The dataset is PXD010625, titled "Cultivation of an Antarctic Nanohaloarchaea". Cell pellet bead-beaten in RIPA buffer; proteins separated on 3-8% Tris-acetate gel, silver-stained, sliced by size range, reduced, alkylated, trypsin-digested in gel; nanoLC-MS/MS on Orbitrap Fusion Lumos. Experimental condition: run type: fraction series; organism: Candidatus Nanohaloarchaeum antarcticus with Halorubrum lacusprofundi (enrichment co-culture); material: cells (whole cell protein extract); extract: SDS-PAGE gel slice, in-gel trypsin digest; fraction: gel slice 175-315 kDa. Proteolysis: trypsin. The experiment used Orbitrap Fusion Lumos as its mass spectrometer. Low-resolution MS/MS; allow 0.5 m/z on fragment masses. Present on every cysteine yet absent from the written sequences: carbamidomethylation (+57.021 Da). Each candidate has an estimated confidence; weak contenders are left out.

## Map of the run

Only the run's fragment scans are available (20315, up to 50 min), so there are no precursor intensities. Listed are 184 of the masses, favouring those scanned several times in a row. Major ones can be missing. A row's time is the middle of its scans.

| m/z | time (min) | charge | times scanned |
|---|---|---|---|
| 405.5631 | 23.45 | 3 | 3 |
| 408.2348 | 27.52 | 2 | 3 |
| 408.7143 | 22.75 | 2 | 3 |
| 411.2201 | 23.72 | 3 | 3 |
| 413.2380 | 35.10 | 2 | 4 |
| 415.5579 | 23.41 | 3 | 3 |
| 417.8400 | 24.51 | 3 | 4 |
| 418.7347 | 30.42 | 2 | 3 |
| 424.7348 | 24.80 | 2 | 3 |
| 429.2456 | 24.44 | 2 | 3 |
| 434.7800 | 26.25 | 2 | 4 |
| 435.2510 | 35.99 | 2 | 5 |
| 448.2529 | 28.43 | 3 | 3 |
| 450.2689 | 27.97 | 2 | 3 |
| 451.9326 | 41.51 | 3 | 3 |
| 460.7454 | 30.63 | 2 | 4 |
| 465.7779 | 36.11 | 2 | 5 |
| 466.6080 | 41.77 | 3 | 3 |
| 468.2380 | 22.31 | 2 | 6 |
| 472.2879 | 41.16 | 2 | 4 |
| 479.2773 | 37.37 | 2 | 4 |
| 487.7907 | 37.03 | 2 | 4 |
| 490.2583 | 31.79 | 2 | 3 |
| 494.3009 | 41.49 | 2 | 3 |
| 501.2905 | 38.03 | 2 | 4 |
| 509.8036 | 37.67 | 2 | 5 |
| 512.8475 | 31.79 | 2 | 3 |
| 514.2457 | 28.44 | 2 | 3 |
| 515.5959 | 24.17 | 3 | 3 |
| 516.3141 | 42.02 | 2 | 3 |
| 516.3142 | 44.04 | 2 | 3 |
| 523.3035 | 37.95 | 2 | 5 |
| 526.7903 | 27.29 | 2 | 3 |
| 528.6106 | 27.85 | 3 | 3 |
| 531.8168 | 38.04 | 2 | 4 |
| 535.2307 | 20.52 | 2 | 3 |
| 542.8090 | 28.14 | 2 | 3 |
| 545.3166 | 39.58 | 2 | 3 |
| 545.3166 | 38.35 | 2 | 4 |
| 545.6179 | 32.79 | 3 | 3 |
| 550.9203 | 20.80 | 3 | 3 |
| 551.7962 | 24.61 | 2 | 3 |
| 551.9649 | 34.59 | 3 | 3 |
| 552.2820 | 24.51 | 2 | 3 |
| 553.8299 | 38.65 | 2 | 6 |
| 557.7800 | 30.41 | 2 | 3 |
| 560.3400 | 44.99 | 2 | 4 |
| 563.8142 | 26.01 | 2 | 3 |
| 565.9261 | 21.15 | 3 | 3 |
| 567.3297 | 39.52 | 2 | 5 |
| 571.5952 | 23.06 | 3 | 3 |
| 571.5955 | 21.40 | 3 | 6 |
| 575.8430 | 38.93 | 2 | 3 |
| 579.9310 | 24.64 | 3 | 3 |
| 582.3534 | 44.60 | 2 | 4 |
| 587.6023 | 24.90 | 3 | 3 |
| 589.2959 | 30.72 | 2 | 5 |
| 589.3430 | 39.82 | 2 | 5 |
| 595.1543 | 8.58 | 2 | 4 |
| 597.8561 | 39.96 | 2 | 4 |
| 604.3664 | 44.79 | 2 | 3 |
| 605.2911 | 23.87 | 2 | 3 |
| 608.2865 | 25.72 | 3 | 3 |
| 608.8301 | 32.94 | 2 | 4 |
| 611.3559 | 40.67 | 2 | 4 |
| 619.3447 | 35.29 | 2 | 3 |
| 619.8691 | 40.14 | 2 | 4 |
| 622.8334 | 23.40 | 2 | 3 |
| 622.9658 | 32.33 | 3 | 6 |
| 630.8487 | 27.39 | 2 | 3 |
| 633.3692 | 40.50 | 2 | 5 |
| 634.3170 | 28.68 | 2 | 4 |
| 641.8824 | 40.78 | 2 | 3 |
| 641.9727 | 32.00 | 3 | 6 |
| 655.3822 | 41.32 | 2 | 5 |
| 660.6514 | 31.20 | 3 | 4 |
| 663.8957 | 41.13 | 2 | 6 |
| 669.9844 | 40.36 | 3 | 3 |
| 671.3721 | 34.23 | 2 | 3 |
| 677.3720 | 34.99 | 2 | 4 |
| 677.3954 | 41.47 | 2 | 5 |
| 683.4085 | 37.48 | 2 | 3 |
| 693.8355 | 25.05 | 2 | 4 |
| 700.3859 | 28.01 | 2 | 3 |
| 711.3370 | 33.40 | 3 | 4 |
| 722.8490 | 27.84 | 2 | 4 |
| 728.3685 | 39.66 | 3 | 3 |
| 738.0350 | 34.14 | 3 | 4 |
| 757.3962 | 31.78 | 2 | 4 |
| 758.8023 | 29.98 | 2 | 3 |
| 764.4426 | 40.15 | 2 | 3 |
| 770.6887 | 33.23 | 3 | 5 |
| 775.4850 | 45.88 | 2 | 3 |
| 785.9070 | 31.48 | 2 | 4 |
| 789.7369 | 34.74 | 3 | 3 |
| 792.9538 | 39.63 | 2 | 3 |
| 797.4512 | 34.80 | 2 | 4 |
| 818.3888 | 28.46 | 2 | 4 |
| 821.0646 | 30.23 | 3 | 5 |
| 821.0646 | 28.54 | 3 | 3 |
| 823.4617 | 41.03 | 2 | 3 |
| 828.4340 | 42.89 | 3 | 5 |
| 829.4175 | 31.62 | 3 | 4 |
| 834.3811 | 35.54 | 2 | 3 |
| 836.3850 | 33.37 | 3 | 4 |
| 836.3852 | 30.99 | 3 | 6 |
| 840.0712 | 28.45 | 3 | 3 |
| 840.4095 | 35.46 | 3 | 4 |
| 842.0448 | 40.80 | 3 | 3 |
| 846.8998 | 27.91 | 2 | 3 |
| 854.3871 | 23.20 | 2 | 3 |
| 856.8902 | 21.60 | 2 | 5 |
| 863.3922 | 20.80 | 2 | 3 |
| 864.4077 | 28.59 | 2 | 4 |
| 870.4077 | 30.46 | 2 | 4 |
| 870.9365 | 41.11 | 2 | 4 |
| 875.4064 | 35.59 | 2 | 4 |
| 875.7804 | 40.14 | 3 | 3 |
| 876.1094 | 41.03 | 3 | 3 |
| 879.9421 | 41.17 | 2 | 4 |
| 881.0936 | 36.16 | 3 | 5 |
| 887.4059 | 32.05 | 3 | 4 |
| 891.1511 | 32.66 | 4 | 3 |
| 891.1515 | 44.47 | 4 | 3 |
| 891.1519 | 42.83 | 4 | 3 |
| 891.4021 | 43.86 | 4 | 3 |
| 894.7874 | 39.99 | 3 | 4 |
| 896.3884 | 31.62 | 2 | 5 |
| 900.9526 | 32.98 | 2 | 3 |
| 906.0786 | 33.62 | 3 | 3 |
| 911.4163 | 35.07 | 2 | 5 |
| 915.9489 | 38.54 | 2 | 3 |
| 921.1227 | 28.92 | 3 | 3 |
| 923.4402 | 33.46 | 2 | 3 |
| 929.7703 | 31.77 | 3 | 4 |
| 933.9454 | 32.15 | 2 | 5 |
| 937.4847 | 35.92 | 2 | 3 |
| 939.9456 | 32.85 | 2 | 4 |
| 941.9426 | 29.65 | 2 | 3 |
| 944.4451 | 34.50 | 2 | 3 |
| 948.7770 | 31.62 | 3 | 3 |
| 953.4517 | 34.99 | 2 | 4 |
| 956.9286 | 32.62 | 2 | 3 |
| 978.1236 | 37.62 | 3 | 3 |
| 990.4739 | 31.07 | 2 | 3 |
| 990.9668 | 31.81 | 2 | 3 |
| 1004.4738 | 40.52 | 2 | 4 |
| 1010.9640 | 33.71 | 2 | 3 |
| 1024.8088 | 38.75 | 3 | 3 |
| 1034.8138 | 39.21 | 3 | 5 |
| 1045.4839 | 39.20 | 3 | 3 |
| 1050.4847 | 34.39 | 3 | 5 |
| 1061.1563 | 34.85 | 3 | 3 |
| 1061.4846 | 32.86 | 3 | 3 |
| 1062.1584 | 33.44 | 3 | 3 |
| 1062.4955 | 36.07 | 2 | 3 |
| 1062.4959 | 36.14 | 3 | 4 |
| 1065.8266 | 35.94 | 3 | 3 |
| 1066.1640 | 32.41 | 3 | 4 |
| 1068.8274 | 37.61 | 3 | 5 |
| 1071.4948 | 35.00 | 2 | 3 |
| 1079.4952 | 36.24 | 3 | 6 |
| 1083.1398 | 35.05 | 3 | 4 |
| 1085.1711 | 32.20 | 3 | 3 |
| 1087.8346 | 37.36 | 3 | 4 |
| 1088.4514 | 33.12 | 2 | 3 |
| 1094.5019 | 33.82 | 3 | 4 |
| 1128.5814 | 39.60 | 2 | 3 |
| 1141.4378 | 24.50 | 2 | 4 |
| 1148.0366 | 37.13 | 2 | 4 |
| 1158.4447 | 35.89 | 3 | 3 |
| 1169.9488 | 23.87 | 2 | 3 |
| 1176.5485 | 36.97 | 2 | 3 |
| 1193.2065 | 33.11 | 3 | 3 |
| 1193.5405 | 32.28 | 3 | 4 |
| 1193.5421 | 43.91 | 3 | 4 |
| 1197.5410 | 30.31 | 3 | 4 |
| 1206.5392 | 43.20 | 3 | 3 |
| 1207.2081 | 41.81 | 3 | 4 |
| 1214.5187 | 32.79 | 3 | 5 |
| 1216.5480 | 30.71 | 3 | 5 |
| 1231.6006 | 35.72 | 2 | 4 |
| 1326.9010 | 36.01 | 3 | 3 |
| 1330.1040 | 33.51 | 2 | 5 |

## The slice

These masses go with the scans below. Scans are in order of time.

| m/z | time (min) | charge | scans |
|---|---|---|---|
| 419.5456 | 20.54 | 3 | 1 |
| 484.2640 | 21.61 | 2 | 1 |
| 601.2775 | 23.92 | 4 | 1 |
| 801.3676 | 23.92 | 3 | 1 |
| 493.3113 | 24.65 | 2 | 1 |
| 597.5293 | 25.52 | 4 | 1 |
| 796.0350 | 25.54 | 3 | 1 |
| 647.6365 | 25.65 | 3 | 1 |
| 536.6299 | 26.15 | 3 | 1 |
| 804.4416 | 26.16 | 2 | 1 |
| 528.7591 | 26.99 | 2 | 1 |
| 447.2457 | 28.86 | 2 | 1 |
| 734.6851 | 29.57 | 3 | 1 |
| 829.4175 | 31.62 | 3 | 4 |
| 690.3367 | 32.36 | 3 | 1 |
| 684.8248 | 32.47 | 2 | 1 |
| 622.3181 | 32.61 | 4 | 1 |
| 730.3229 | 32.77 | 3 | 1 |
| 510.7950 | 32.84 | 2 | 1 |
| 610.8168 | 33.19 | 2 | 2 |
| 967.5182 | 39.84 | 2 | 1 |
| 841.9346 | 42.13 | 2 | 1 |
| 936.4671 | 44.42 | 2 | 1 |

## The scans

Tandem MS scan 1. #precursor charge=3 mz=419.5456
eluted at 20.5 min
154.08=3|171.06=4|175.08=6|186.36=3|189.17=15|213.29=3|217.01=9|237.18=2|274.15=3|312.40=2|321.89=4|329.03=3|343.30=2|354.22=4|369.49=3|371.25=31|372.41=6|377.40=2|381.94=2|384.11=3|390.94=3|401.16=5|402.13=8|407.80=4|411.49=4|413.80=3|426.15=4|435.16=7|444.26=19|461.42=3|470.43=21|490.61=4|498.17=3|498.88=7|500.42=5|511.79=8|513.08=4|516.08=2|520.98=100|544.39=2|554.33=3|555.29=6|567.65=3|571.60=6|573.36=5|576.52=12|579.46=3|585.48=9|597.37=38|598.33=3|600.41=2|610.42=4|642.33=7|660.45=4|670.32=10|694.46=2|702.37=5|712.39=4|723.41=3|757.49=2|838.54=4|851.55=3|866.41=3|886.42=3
Labelled peaks: y1 +R 175.08, y2 +V 274.15, y3 +P 371.25, y4 +E 500.42, y5 +P 597.37, y6 +D 712.39, y8^2 +AR 470.43, y9^2 +T 520.98, y10^2 +E 585.48, b2 +SE 217.01, b6 660.45, b7 +P 757.49, b8 +E 886.42, y10-H2O^2 576.52, a2 189.17, y3 M+1 372.41, y5 M+1 598.33
First choice: SETARDPEPVR (0.99)

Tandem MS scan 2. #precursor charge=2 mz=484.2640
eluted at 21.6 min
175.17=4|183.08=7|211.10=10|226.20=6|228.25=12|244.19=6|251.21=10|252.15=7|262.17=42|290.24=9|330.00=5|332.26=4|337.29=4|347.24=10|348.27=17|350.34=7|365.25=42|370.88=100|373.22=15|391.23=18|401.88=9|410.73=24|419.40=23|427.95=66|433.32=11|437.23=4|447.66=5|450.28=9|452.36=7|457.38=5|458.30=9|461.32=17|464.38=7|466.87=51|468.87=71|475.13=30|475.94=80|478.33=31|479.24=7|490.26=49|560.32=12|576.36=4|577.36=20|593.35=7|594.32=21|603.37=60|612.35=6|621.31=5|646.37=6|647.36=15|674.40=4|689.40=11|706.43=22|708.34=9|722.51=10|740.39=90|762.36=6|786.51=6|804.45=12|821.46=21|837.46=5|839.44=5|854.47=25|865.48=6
Labelled peaks: y2 +DK 262.17, y3 +E 391.23, y4 +V 490.26, y5 +L 603.37, y6 +H 740.39, y6^2 370.88, y7 +N 854.47, y7^2 427.95, b2 +LN 228.25, b3 +H 365.25, b4 +L 478.33, b5 +V 577.36, b6 +E 706.43, b7 +D 821.46, y2-H2O 244.19, y3-H2O 373.22, y7-NH3 837.46, b2-NH3 211.10, b3-H2O 347.24, b3-NH3 348.27, b4-NH3 461.32, b5-NH3 560.32, b6-NH3 689.40, b7-NH3 804.45, a3 337.29, a4 450.28, prec-H2O^2 475.13, b4 M+1 479.24
First choice: LNHLVEDK (0.99)

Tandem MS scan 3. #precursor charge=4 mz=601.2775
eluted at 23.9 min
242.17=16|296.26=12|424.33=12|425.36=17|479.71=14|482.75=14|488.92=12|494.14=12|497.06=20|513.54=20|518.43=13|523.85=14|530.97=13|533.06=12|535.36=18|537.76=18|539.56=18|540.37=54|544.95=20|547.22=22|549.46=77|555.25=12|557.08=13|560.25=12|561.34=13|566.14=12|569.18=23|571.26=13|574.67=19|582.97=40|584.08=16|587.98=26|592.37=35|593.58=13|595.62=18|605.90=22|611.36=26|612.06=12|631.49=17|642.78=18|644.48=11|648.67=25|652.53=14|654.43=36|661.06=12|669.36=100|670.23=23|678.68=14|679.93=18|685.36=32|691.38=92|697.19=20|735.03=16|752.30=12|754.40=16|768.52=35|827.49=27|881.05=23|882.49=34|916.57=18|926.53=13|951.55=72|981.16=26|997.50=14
Labelled peaks: y3 +IHR 425.36, y4 +D 540.37, y5 +E 669.36, y6 +V 768.52, y7 +N 882.49, y9^2 +SQ 549.46, y15^2 881.05, y16^2 +A 916.57, y17^3 +E 654.43, b5 571.26, b3-H2O 296.26, b13^2 or y18^3 697.19, y5 M+1 670.23
First choice: EALQEAGM[Oxidation]DKDTSQNVEDIHR (0.99)

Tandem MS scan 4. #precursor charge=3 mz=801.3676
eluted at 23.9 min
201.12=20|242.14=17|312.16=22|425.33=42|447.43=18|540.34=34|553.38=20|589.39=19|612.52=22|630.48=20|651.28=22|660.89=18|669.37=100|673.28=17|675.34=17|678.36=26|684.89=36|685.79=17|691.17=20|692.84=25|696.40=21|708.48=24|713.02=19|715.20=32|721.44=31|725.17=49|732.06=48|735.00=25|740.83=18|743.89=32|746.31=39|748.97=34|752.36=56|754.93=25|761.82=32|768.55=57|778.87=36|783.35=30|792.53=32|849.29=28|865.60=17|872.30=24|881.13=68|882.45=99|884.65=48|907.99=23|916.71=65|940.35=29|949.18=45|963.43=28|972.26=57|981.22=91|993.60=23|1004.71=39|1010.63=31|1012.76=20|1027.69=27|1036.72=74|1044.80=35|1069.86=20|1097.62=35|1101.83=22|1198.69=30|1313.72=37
The same neutral mass as scan 3, at another charge and at about the same time. The peaks in common include scan 3's y3, y4, y5, y6, y7, y15^2 and y16^2.
Labelled peaks: y2 +HR 312.16, y3 +I 425.33, y4 +D 540.34, y5 +E 669.37, y6 +V 768.55, y7 +N 882.45, y8 +Q 1010.63, y9 +S 1097.62, y10 +T 1198.69, y11 +D 1313.72, y12^2 +K 721.44, y13^2 +D 778.87, y15^2 +GM[Oxidation] 881.13, y16^2 +A 916.71, y17^2 +E 981.22, y18^2 +Q 1044.80, y19^2 +L 1101.83, y19^3 735.00, b2 +EA 201.12, y5-H2O 651.28, y8-NH3 993.60, b5-H2O 553.38
First choice: EALQEAGM[Oxidation]DKDTSQNVEDIHR (0.99)

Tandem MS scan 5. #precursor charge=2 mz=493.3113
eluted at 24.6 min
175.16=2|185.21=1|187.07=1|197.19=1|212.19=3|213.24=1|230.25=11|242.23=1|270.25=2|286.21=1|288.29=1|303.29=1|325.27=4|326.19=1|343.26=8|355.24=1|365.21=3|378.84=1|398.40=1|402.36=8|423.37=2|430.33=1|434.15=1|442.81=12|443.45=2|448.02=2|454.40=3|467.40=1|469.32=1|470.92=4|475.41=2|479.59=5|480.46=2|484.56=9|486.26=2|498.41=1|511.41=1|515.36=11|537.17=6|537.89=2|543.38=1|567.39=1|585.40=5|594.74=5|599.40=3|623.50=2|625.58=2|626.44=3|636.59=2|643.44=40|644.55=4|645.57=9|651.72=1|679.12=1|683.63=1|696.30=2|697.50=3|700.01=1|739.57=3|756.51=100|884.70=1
Labelled peaks: y3 +VQR 402.36, y4 +L 515.36, y5 +Q 643.44, y6 +L 756.51, y7^2 +K 442.81, b2 +TK 230.25, b3 +L 343.26, y5-NH3 626.44, y6-NH3 739.57, b2-H2O 212.19, b3-H2O 325.27, b4-NH3 454.40, prec-H2O^2 484.56, y5 M+1 644.55
First choice: TKLQLVQR (0.99)

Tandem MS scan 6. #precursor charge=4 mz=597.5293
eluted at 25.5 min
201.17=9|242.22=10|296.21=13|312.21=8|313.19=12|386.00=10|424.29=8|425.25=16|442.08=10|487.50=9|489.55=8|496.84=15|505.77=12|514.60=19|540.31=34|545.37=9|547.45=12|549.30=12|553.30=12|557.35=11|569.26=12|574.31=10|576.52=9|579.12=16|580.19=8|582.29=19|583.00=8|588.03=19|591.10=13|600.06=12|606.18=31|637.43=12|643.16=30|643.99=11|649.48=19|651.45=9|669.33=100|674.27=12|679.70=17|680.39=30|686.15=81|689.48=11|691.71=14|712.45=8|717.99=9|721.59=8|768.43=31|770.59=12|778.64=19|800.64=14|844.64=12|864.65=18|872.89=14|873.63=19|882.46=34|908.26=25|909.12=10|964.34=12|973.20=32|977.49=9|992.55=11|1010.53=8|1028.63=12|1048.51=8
Labelled peaks: y2 +HR 312.21, y3 +I 425.25, y4 +D 540.31, y5 +E 669.33, y6 +V 768.43, y7 +N 882.46, y8 +Q 1010.53, y8^2 505.77, y9^2 +S 549.30, y10^2 +T 600.06, y12^2 +KD 721.59, y14^2 +MD 844.64, y15^2 +G 872.89, y16^3 +A 606.18, y17^2 +E 973.20, b2 +EA 201.17, y8-H2O 992.55, b3-H2O 296.21, b5-H2O 553.30
First choice: EALQEAGMDKDTSQNVEDIHR isolated at M+1 (0.99)

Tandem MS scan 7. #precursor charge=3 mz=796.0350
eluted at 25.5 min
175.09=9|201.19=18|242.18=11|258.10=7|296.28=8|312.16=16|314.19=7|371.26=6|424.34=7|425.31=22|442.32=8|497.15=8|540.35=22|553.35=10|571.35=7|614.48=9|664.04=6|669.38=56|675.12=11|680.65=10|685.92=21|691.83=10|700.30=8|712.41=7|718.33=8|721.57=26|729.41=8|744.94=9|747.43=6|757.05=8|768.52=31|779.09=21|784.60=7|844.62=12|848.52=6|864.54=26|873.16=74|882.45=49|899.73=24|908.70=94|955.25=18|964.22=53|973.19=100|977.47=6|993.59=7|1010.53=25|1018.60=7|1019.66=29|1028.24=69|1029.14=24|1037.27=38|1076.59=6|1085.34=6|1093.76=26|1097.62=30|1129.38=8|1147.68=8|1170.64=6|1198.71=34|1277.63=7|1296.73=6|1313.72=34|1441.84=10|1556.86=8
Against scan 3, the neutral mass is about 16.00 Da lighter. Shared peaks include that scan's b5, y3, y4, y5, y6 and y7. Shifted by that mass, divided by the ion's charge: scan 3's y15^2 to 873.16, y16^2 to 908.70.
Labelled peaks: y1 +R 175.09, y2 +H 312.16, y3 +I 425.31, y4 +D 540.35, y5 +E 669.38, y6 +V 768.52, y7 +N 882.45, y8 +Q 1010.53, y9 +S 1097.62, y10 +T 1198.71, y11 +D 1313.72, y12 +K 1441.84, y12^2 721.57, y13 +D 1556.86, y13^2 779.09, y14^2 +M 844.62, y15^2 +G 873.16, y16^2 +A 908.70, y17^2 +E 973.19, y18^2 +Q 1037.27, y18^3 691.83, y19^2 +L 1093.76, y19^3 729.41, y20^2 +A 1129.38, b2 +EA 201.19, b3 +L 314.19, b4 +Q 442.32, b5 +E 571.35, y8-NH3 993.59, y11-NH3 1296.73, y12-H2O^2 712.41, y16-H2O^2 899.73, y17-H2O^2 964.22, y18-H2O^2 1028.24, b3-H2O 296.28, b4-H2O 424.34, b5-H2O 553.35, b11-H2O 1170.64, a6 614.48
First choice: EALQEAGMDKDTSQNVEDIHR (0.99)

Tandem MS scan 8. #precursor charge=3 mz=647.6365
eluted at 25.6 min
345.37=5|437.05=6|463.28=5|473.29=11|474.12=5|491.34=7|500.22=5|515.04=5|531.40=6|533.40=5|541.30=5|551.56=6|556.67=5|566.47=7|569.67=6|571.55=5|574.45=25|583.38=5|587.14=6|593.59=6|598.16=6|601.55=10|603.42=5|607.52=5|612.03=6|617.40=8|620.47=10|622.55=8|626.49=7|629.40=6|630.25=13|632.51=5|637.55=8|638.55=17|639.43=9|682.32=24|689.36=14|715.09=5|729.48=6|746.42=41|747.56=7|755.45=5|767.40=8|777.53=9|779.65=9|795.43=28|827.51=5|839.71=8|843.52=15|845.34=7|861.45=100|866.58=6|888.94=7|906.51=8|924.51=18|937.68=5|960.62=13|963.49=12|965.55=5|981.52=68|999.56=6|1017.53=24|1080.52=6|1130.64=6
Labelled peaks: y4 473.29, y5 +T 574.45, y6 +D 689.36, y7 +G 746.42, y8 +D 861.45, y9 +V 960.62, y10 +G 1017.53, y12^2 +LE 630.25, b6 682.32, b7 +L 795.43, b8 +E 924.51, b9 +G 981.52, b9^2 491.34, b10 +V 1080.52, y8-H2O 843.52, y10-H2O 999.56, b8-H2O 906.51, b9-H2O 963.49, y4 M+1 474.12, y7 M+1 747.56
First choice: VHNTDDLEGVDGDTQAVR (0.99)

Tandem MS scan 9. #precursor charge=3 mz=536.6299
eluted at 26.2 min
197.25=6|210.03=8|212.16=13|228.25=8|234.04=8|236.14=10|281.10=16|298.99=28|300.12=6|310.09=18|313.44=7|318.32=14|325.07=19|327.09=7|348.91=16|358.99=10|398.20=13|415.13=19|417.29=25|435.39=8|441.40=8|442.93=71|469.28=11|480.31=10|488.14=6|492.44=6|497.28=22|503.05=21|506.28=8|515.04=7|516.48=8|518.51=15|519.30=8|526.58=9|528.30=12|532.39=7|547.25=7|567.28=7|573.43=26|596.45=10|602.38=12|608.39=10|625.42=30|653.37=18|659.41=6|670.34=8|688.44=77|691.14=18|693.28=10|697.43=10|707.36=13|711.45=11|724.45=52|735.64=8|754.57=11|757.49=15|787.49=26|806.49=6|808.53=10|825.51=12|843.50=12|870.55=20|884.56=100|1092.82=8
Labelled peaks: y4 318.32, y5 +V 417.29, y6 +V 516.48, y7 +G 573.43, y8 +D 688.44, y9 +V 787.49, y10 +P 884.56, y10^2 442.93, y11^2 +V 492.44, y15^2 691.14, b2 +VK 228.25, b6 625.42, b6^2 313.44, b7 +V 724.45, b10^2 +PVD 518.51, b12^2 +GV 596.45, y8-H2O 670.34, b6-NH3 608.39
First choice: VKPGENVPVDGVVGGGK (0.99)

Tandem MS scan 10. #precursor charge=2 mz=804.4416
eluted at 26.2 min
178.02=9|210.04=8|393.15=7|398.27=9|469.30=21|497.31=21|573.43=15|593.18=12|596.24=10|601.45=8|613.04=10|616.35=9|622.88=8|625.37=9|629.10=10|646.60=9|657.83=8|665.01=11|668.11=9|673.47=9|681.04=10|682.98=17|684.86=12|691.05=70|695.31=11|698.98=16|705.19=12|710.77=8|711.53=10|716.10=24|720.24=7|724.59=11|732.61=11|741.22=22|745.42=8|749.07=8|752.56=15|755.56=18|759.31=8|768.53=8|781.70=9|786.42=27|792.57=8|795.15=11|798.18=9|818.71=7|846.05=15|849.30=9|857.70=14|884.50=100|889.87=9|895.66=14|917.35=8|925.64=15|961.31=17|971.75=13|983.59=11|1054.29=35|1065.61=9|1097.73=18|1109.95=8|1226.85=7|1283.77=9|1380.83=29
The same neutral mass as scan 9, at another charge and at about the same time. The peaks in common include scan 9's b6, b7, y7, y10 and y15^2.
Labelled peaks: y7 573.43, y10 +PVD 884.50, y11 +V 983.59, y12 +N 1097.73, y13 +E 1226.85, y14 +G 1283.77, y15 +P 1380.83, y15^2 691.05, b6 625.37, b7 +V 724.59, b2-H2O 210.04
First choice: VKPGENVPVDGVVGGGK (0.99)

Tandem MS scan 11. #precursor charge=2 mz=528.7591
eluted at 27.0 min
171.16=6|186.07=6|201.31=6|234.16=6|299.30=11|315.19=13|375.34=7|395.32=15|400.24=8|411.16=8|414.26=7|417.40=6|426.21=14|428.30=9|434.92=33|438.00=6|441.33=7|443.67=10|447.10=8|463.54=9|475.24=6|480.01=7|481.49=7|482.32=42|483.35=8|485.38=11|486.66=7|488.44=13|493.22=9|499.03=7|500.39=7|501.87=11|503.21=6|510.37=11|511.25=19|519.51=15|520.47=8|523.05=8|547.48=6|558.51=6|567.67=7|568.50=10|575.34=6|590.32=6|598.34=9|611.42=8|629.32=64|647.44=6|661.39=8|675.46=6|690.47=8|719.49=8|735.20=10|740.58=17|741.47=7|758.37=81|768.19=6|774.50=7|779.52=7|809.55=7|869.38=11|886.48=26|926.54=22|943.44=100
Labelled peaks: y3 +GYR 395.32, y4 +S 482.32, y5 +F 629.32, y5^2 315.19, y6 +E 758.37, y7 +Q 886.48, y8 +G 943.44, b2 +LG 171.16, b3 +Q 299.30, b4 +E 428.30, b5 +F 575.34, b7 +SG 719.49, y5-H2O 611.42, y7-NH3 869.38, y7-H2O^2 434.92, y8-NH3 926.54, b4-NH3 411.16, y4 M+1 483.35
First choice: LGQEFSGYR (0.99)

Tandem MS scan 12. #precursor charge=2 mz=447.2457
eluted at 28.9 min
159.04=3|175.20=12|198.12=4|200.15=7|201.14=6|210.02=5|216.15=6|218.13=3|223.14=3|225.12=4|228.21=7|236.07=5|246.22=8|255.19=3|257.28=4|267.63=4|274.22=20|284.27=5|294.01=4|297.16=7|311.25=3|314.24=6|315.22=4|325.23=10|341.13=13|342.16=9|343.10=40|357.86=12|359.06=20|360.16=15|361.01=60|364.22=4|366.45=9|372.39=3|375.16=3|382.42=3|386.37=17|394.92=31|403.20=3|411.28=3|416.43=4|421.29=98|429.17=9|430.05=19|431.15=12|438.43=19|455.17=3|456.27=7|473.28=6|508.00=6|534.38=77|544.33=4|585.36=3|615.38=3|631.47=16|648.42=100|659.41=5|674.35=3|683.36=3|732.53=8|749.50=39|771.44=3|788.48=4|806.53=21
Labelled peaks: y1 +R 175.20, y2 +V 274.22, y3 +F 421.29, y4 +L 534.38, y5 +N 648.42, y6 +T 749.50, y7 +G 806.53, b3 +SGT 246.22, b5 +NL 473.28, y2-NH3 257.28, y5-NH3 631.47, y6-NH3 732.53, y6-H2O^2 366.45, y7-H2O 788.48, y7-H2O^2 394.92, b3-H2O 228.21, b5-H2O 455.17, b5-NH3 456.27, a3 218.13, prec-H2O^2 438.43
First choice: SGTNLFVR (0.99)

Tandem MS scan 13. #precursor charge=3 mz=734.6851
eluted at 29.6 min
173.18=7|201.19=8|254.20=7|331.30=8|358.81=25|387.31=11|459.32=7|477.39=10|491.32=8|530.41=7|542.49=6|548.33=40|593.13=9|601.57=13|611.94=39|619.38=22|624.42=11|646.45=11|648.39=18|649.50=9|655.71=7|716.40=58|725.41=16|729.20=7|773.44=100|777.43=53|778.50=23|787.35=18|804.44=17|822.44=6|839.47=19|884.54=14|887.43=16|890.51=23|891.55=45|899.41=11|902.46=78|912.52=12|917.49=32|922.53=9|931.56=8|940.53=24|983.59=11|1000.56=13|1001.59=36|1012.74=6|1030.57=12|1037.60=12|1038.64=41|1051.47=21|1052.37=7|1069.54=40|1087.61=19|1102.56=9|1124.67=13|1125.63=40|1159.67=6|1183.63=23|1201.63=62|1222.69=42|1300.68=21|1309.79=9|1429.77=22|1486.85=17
Labelled peaks: y4 491.32, y5 +G 548.33, y6 +A 619.38, y7 +P 716.40, y7^2 358.81, y8 +G 773.44, y9 +E 902.46, y17^2 922.53, b2 +VT 201.19, b8 887.43, b9 +L 1000.56, b10 +S 1087.61, b11 +N 1201.63, b11^2 601.57, b12 +V 1300.68, b13 +E 1429.77, b14 +G 1486.85, y5-H2O 530.41, y9-H2O 884.54, b3-H2O 254.20, b10-H2O 1069.54, b11-H2O 1183.63, a2 173.18, a4 331.30, y10 or y19^2 1001.59
First choice: VTASFEHDLSNVEGPAGTTNR (0.99)

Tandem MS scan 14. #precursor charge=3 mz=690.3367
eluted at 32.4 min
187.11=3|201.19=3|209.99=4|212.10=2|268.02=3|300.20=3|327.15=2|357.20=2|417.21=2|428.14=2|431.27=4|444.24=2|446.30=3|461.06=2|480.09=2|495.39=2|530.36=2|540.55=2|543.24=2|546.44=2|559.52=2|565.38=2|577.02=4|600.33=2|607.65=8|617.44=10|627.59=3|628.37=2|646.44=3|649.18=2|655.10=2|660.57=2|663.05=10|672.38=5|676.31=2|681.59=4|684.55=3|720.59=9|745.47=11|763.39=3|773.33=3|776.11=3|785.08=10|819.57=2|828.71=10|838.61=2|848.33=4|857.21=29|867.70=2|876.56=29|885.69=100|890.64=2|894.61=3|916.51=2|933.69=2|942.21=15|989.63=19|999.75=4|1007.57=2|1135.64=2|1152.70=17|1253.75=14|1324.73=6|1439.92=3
Labelled peaks: y3 +QKR 431.27, y4 +V 530.36, y5 +S 617.44, y6 +Q 745.47, y7 +M 876.56, y8 +L 989.63, y8^2 495.39, y9 +Y 1152.70, y9^2 577.02, y10 +T 1253.75, y10^2 627.59, y12 +DA 1439.92, y12^2 720.59, y13^2 +E 785.08, y14^2 +S 828.71, y15^2 +G 857.21, y16^2 +G 885.69, y17^2 +L 942.21, y18^2 +D 999.75, b2 +AD 187.11, b3 +L 300.20, b4 +G 357.20, y5-NH3 600.33, y13-H2O^2 776.11, y14-H2O^2 819.57, y11^2 or b13^2 663.05
First choice: ADLGGSEDATYLMQSVQKR (0.99)

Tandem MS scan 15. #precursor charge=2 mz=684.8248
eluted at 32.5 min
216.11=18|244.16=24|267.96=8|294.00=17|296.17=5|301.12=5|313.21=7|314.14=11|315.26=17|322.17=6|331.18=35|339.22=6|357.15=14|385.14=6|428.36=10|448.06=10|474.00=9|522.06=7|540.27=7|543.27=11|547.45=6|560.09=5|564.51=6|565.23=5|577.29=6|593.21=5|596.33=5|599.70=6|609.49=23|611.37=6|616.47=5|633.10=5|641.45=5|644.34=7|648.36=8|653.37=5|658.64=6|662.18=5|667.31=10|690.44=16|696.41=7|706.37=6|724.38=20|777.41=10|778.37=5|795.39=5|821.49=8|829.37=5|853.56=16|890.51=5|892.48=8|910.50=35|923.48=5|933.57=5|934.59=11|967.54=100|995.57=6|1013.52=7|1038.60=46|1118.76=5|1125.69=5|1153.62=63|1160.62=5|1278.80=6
Labelled peaks: y2 +PK 244.16, y3 +A 315.26, y4 +L 428.36, y5 +D 543.27, y6 +F 690.44, y7 +Y 853.56, y8 +G 910.50, y9 +G 967.54, y10 +A 1038.60, y11 +D 1153.62, y11^2 577.29, b2 +TN 216.11, b3 +D 331.18, y8-H2O 892.48, b3-H2O 313.21, b3-NH3 314.14, b4-NH3 385.14, b9-H2O 923.48
First choice: TNDAGGYFDLAPK (0.99)

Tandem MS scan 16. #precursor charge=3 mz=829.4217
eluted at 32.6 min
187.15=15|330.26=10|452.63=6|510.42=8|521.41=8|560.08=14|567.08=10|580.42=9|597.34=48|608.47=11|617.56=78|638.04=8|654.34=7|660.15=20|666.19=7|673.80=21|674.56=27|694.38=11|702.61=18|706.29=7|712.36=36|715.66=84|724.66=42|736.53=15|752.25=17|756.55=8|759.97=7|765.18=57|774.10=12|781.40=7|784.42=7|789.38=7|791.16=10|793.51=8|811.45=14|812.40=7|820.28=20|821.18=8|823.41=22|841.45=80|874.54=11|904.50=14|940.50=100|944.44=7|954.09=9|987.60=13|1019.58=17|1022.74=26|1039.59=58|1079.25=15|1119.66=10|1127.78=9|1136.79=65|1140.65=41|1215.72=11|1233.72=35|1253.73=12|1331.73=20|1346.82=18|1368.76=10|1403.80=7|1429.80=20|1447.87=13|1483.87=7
Labelled peaks: y5 597.34, y6 +D 712.36, y7 +E 841.45, y8 +V 940.50, y9 +V 1039.59, y10 +T 1140.65, y11 +L 1253.73, y12 +D 1368.76, y13 +D 1483.87, y17^2 954.09, y18^2 +H 1022.74, y19^2 +L 1079.25, y20^2 +D 1136.79, b3 +TID 330.26, b5 +LH 580.42, b6 +R 736.53, b8 +PA 904.50, b10^2 +VD 560.08, b11 +D 1233.72, b11^2 617.56, b12 +L 1346.82, b12^2 673.80, b13 +T 1447.87, b13^2 724.66, b14^2 +V 774.10, y6-H2O 694.38, y20-H2O^2 1127.78, b11-H2O 1215.72, b11-H2O^2 608.47, b13-H2O 1429.80, b13-H2O^2 715.66, b14-H2O^2 765.18, a2 187.15, y7-H2O or b15^2 823.41
First choice: TIDLHRPAVDDLTVVEDGTTYR (0.99)

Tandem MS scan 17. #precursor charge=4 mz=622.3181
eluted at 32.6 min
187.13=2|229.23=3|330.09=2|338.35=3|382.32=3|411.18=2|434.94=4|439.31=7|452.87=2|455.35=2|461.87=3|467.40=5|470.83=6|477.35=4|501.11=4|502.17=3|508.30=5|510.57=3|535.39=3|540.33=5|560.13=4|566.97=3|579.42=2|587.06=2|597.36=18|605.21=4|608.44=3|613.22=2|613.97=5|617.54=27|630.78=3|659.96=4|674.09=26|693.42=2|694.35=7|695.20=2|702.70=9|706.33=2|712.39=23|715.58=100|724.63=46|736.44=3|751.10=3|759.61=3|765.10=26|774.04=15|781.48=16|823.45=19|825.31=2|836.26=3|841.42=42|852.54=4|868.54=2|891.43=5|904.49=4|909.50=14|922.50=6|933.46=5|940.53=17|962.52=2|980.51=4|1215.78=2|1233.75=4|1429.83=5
Same neutral mass as scan 16, at another charge and at about the same time. Shared peaks include that scan's b11^2, b12^2, b13^2, b14^2, y5, y6, y7 and y8.
Labelled peaks: y2 +YR 338.35, y3 +T 439.31, y4 +T 540.33, y5 +G 597.36, y6 +D 712.39, y7 +E 841.42, y8 +V 940.53, y8^2 470.83, b3 +TID 330.09, b6 +LHR 736.44, b8 +PA 904.49, b8^2 452.87, b11 +VDD 1233.75, b11^2 617.54, b12^2 +L 674.09, b13^2 +T 724.63, b14^2 +V 774.04, y5-H2O 579.42, y6-H2O 694.35, y8-H2O 922.50, b13-H2O 1429.83, b13-H2O^2 715.58, b14-H2O^2 765.10, a2 187.13, b15^2 or y7-H2O 823.45, y6-H2O M+1 695.20
First choice: TIDLHRPAVDDLTVVEDGTTYR (0.99)

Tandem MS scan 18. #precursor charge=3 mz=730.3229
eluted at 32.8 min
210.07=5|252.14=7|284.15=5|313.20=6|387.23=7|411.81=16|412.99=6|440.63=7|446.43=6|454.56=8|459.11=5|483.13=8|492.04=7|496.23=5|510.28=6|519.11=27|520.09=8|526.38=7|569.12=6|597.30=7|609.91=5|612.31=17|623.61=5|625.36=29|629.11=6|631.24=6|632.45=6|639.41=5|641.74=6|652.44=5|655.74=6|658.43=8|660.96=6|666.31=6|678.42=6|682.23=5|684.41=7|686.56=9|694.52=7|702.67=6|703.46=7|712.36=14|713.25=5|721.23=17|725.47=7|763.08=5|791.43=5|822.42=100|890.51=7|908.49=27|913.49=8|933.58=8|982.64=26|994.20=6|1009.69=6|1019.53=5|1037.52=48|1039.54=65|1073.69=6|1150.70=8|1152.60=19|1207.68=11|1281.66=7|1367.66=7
Labelled peaks: y4 612.31, y5 +I 725.47, y6 +P 822.42, y6^2 411.81, y7 +C 982.64, y8 +G 1039.54, y9 +L 1152.60, y10 +E 1281.66, y15^2 933.58, b5 496.23, b6 +E 625.36, b6^2 313.20, b8 +PW 908.49, b9 +E 1037.52, b9^2 519.11, b10 +L 1150.70, b11 +G 1207.68, b12 +C 1367.66, b12^2 684.41, b8-H2O 890.51, b9-H2O 1019.53
First choice: VHSGDEPWELGCPICNYR (0.99)

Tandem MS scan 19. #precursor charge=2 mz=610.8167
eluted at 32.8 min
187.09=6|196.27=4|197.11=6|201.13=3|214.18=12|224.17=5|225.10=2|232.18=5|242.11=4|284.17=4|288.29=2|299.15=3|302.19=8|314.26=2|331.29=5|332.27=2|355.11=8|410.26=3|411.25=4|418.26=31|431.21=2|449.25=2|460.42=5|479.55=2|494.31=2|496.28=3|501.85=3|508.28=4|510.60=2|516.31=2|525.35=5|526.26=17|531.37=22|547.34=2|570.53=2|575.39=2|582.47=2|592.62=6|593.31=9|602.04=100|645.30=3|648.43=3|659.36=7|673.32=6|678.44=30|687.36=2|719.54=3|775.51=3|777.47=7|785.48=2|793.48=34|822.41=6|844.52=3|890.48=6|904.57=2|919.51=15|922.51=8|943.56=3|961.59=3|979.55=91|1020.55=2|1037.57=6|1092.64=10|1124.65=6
Labelled peaks: y2 +GR 232.18, y3 +V 331.29, y4 +S 418.26, y5 +I 531.37, y6 +F 678.44, y7 +D 793.48, y8 +E 922.51, y9 +G 979.55, y10 +L 1092.64, b2 +QL 242.11, b3 +G 299.15, b8 890.48, y3-NH3 314.26, y8-H2O 904.57, b2-H2O 224.17, b4-H2O 410.26, b4-NH3 411.25, b5-H2O 525.35, b5-NH3 526.26, b6-NH3 673.32, b7-H2O 785.48, a2 or y2-H2O 214.18, prec-H2O^2 602.04
First choice: QLGEDFISVGR (0.99)

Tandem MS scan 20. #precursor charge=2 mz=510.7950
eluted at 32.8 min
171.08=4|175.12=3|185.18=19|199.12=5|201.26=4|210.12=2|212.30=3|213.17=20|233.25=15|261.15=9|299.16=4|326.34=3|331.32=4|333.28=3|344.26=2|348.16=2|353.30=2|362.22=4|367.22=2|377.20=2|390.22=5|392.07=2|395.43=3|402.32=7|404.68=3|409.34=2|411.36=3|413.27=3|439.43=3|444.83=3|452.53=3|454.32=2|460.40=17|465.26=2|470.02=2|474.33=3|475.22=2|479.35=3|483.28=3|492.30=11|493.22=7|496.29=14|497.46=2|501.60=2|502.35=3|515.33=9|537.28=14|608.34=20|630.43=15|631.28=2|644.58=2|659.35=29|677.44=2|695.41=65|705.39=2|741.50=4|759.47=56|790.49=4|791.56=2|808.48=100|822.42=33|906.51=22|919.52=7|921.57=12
Labelled peaks: y1 +R 175.12, y3 +TN 390.22, y4 +F 537.28, y5 +A 608.34, y6 +S 695.41, y7 +L 808.48, y8 +L 921.57, b2 +VL 213.17, b3 +L 326.34, b4 +S 413.27, y7-H2O 790.49, a2 185.18, y7-H2O M+1 791.56
First choice: VLLSAFTNR (0.99)

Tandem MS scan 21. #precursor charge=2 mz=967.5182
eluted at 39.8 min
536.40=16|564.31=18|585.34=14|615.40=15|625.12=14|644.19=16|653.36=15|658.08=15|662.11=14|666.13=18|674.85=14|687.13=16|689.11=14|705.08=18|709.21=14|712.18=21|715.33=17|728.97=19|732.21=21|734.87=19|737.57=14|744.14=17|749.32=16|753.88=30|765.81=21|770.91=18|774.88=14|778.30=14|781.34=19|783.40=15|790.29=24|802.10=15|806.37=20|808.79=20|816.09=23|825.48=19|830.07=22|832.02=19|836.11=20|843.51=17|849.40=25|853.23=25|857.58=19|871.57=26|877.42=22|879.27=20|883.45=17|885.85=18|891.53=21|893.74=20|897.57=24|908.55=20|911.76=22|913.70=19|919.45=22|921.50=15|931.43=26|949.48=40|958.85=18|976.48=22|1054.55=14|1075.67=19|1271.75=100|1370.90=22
Labelled peaks: y8 790.29, y9 +E 919.45, y10 +G 976.48, y11 +V 1075.67, y13 +PV 1271.75, y14 +V 1370.90, b5 564.31, a5 536.40
First choice: FFIGVVPVVGETEAAAEAK (0.90)

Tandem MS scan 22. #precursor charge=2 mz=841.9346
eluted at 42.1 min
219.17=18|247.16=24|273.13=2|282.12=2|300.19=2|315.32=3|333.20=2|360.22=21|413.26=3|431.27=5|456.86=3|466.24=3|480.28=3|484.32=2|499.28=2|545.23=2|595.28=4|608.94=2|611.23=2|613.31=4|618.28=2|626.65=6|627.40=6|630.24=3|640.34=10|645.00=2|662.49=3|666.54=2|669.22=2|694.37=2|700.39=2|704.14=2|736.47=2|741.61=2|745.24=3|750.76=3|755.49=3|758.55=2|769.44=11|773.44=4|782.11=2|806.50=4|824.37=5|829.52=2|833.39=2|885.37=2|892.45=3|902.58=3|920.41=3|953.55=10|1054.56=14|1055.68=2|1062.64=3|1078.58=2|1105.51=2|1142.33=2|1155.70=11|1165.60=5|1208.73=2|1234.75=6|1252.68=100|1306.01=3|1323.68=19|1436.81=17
Labelled peaks: y2 +WK 333.20, y3 +F 480.28, y4 +C 640.34, y5 +E 769.44, y7 +IA 953.55, y8 +T 1054.56, y9 +T 1155.70, y10 +P 1252.68, y11 +A 1323.68, y11^2 662.49, y12 +L 1436.81, b2 +FV 247.16, b3 +L 360.22, b4 +A 431.27, y2-H2O 315.32, b4-H2O 413.26, a2 219.17, y8 M+1 1055.68
First choice: FVLAPTTIAECFWK (0.99)

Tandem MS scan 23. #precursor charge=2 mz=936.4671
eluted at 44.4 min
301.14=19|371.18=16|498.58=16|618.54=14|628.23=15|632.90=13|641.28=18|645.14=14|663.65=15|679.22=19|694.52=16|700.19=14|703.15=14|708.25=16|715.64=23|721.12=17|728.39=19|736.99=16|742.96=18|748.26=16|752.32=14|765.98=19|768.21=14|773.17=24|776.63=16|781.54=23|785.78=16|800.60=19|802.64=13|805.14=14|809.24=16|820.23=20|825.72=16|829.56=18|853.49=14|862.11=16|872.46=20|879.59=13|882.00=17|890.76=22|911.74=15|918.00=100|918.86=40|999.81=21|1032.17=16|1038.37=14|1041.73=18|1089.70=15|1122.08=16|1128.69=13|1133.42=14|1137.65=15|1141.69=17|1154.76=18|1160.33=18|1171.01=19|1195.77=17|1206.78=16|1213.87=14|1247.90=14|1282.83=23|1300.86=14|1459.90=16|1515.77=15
Labelled peaks: nothing assigned
First choice: unidentified

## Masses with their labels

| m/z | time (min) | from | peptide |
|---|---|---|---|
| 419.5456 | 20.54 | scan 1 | SETARDPEPVR |
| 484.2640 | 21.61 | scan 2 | LNHLVEDK |
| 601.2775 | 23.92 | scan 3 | EALQEAGM[Oxidation]DKDTSQNVEDIHR |
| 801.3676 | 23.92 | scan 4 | EALQEAGM[Oxidation]DKDTSQNVEDIHR |
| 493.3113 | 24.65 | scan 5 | TKLQLVQR |
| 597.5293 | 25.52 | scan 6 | EALQEAGMDKDTSQNVEDIHR isolated at M+1 |
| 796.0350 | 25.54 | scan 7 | EALQEAGMDKDTSQNVEDIHR |
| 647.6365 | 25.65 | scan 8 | VHNTDDLEGVDGDTQAVR |
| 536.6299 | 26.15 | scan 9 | VKPGENVPVDGVVGGGK |
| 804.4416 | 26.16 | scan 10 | VKPGENVPVDGVVGGGK |
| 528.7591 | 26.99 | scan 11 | LGQEFSGYR |
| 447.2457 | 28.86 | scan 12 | SGTNLFVR |
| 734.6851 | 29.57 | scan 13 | VTASFEHDLSNVEGPAGTTNR |
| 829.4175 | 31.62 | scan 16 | TIDLHRPAVDDLTVVEDGTTYR |
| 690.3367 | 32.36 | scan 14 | ADLGGSEDATYLMQSVQKR |
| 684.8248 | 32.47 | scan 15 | TNDAGGYFDLAPK |
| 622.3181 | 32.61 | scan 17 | TIDLHRPAVDDLTVVEDGTTYR |
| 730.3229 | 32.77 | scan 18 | VHSGDEPWELGCPICNYR |
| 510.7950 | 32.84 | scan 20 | VLLSAFTNR |
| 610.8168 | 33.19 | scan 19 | QLGEDFISVGR |
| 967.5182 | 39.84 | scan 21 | FFIGVVPVVGETEAAAEAK |
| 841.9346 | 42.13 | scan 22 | FVLAPTTIAECFWK |
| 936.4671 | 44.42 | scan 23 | no label |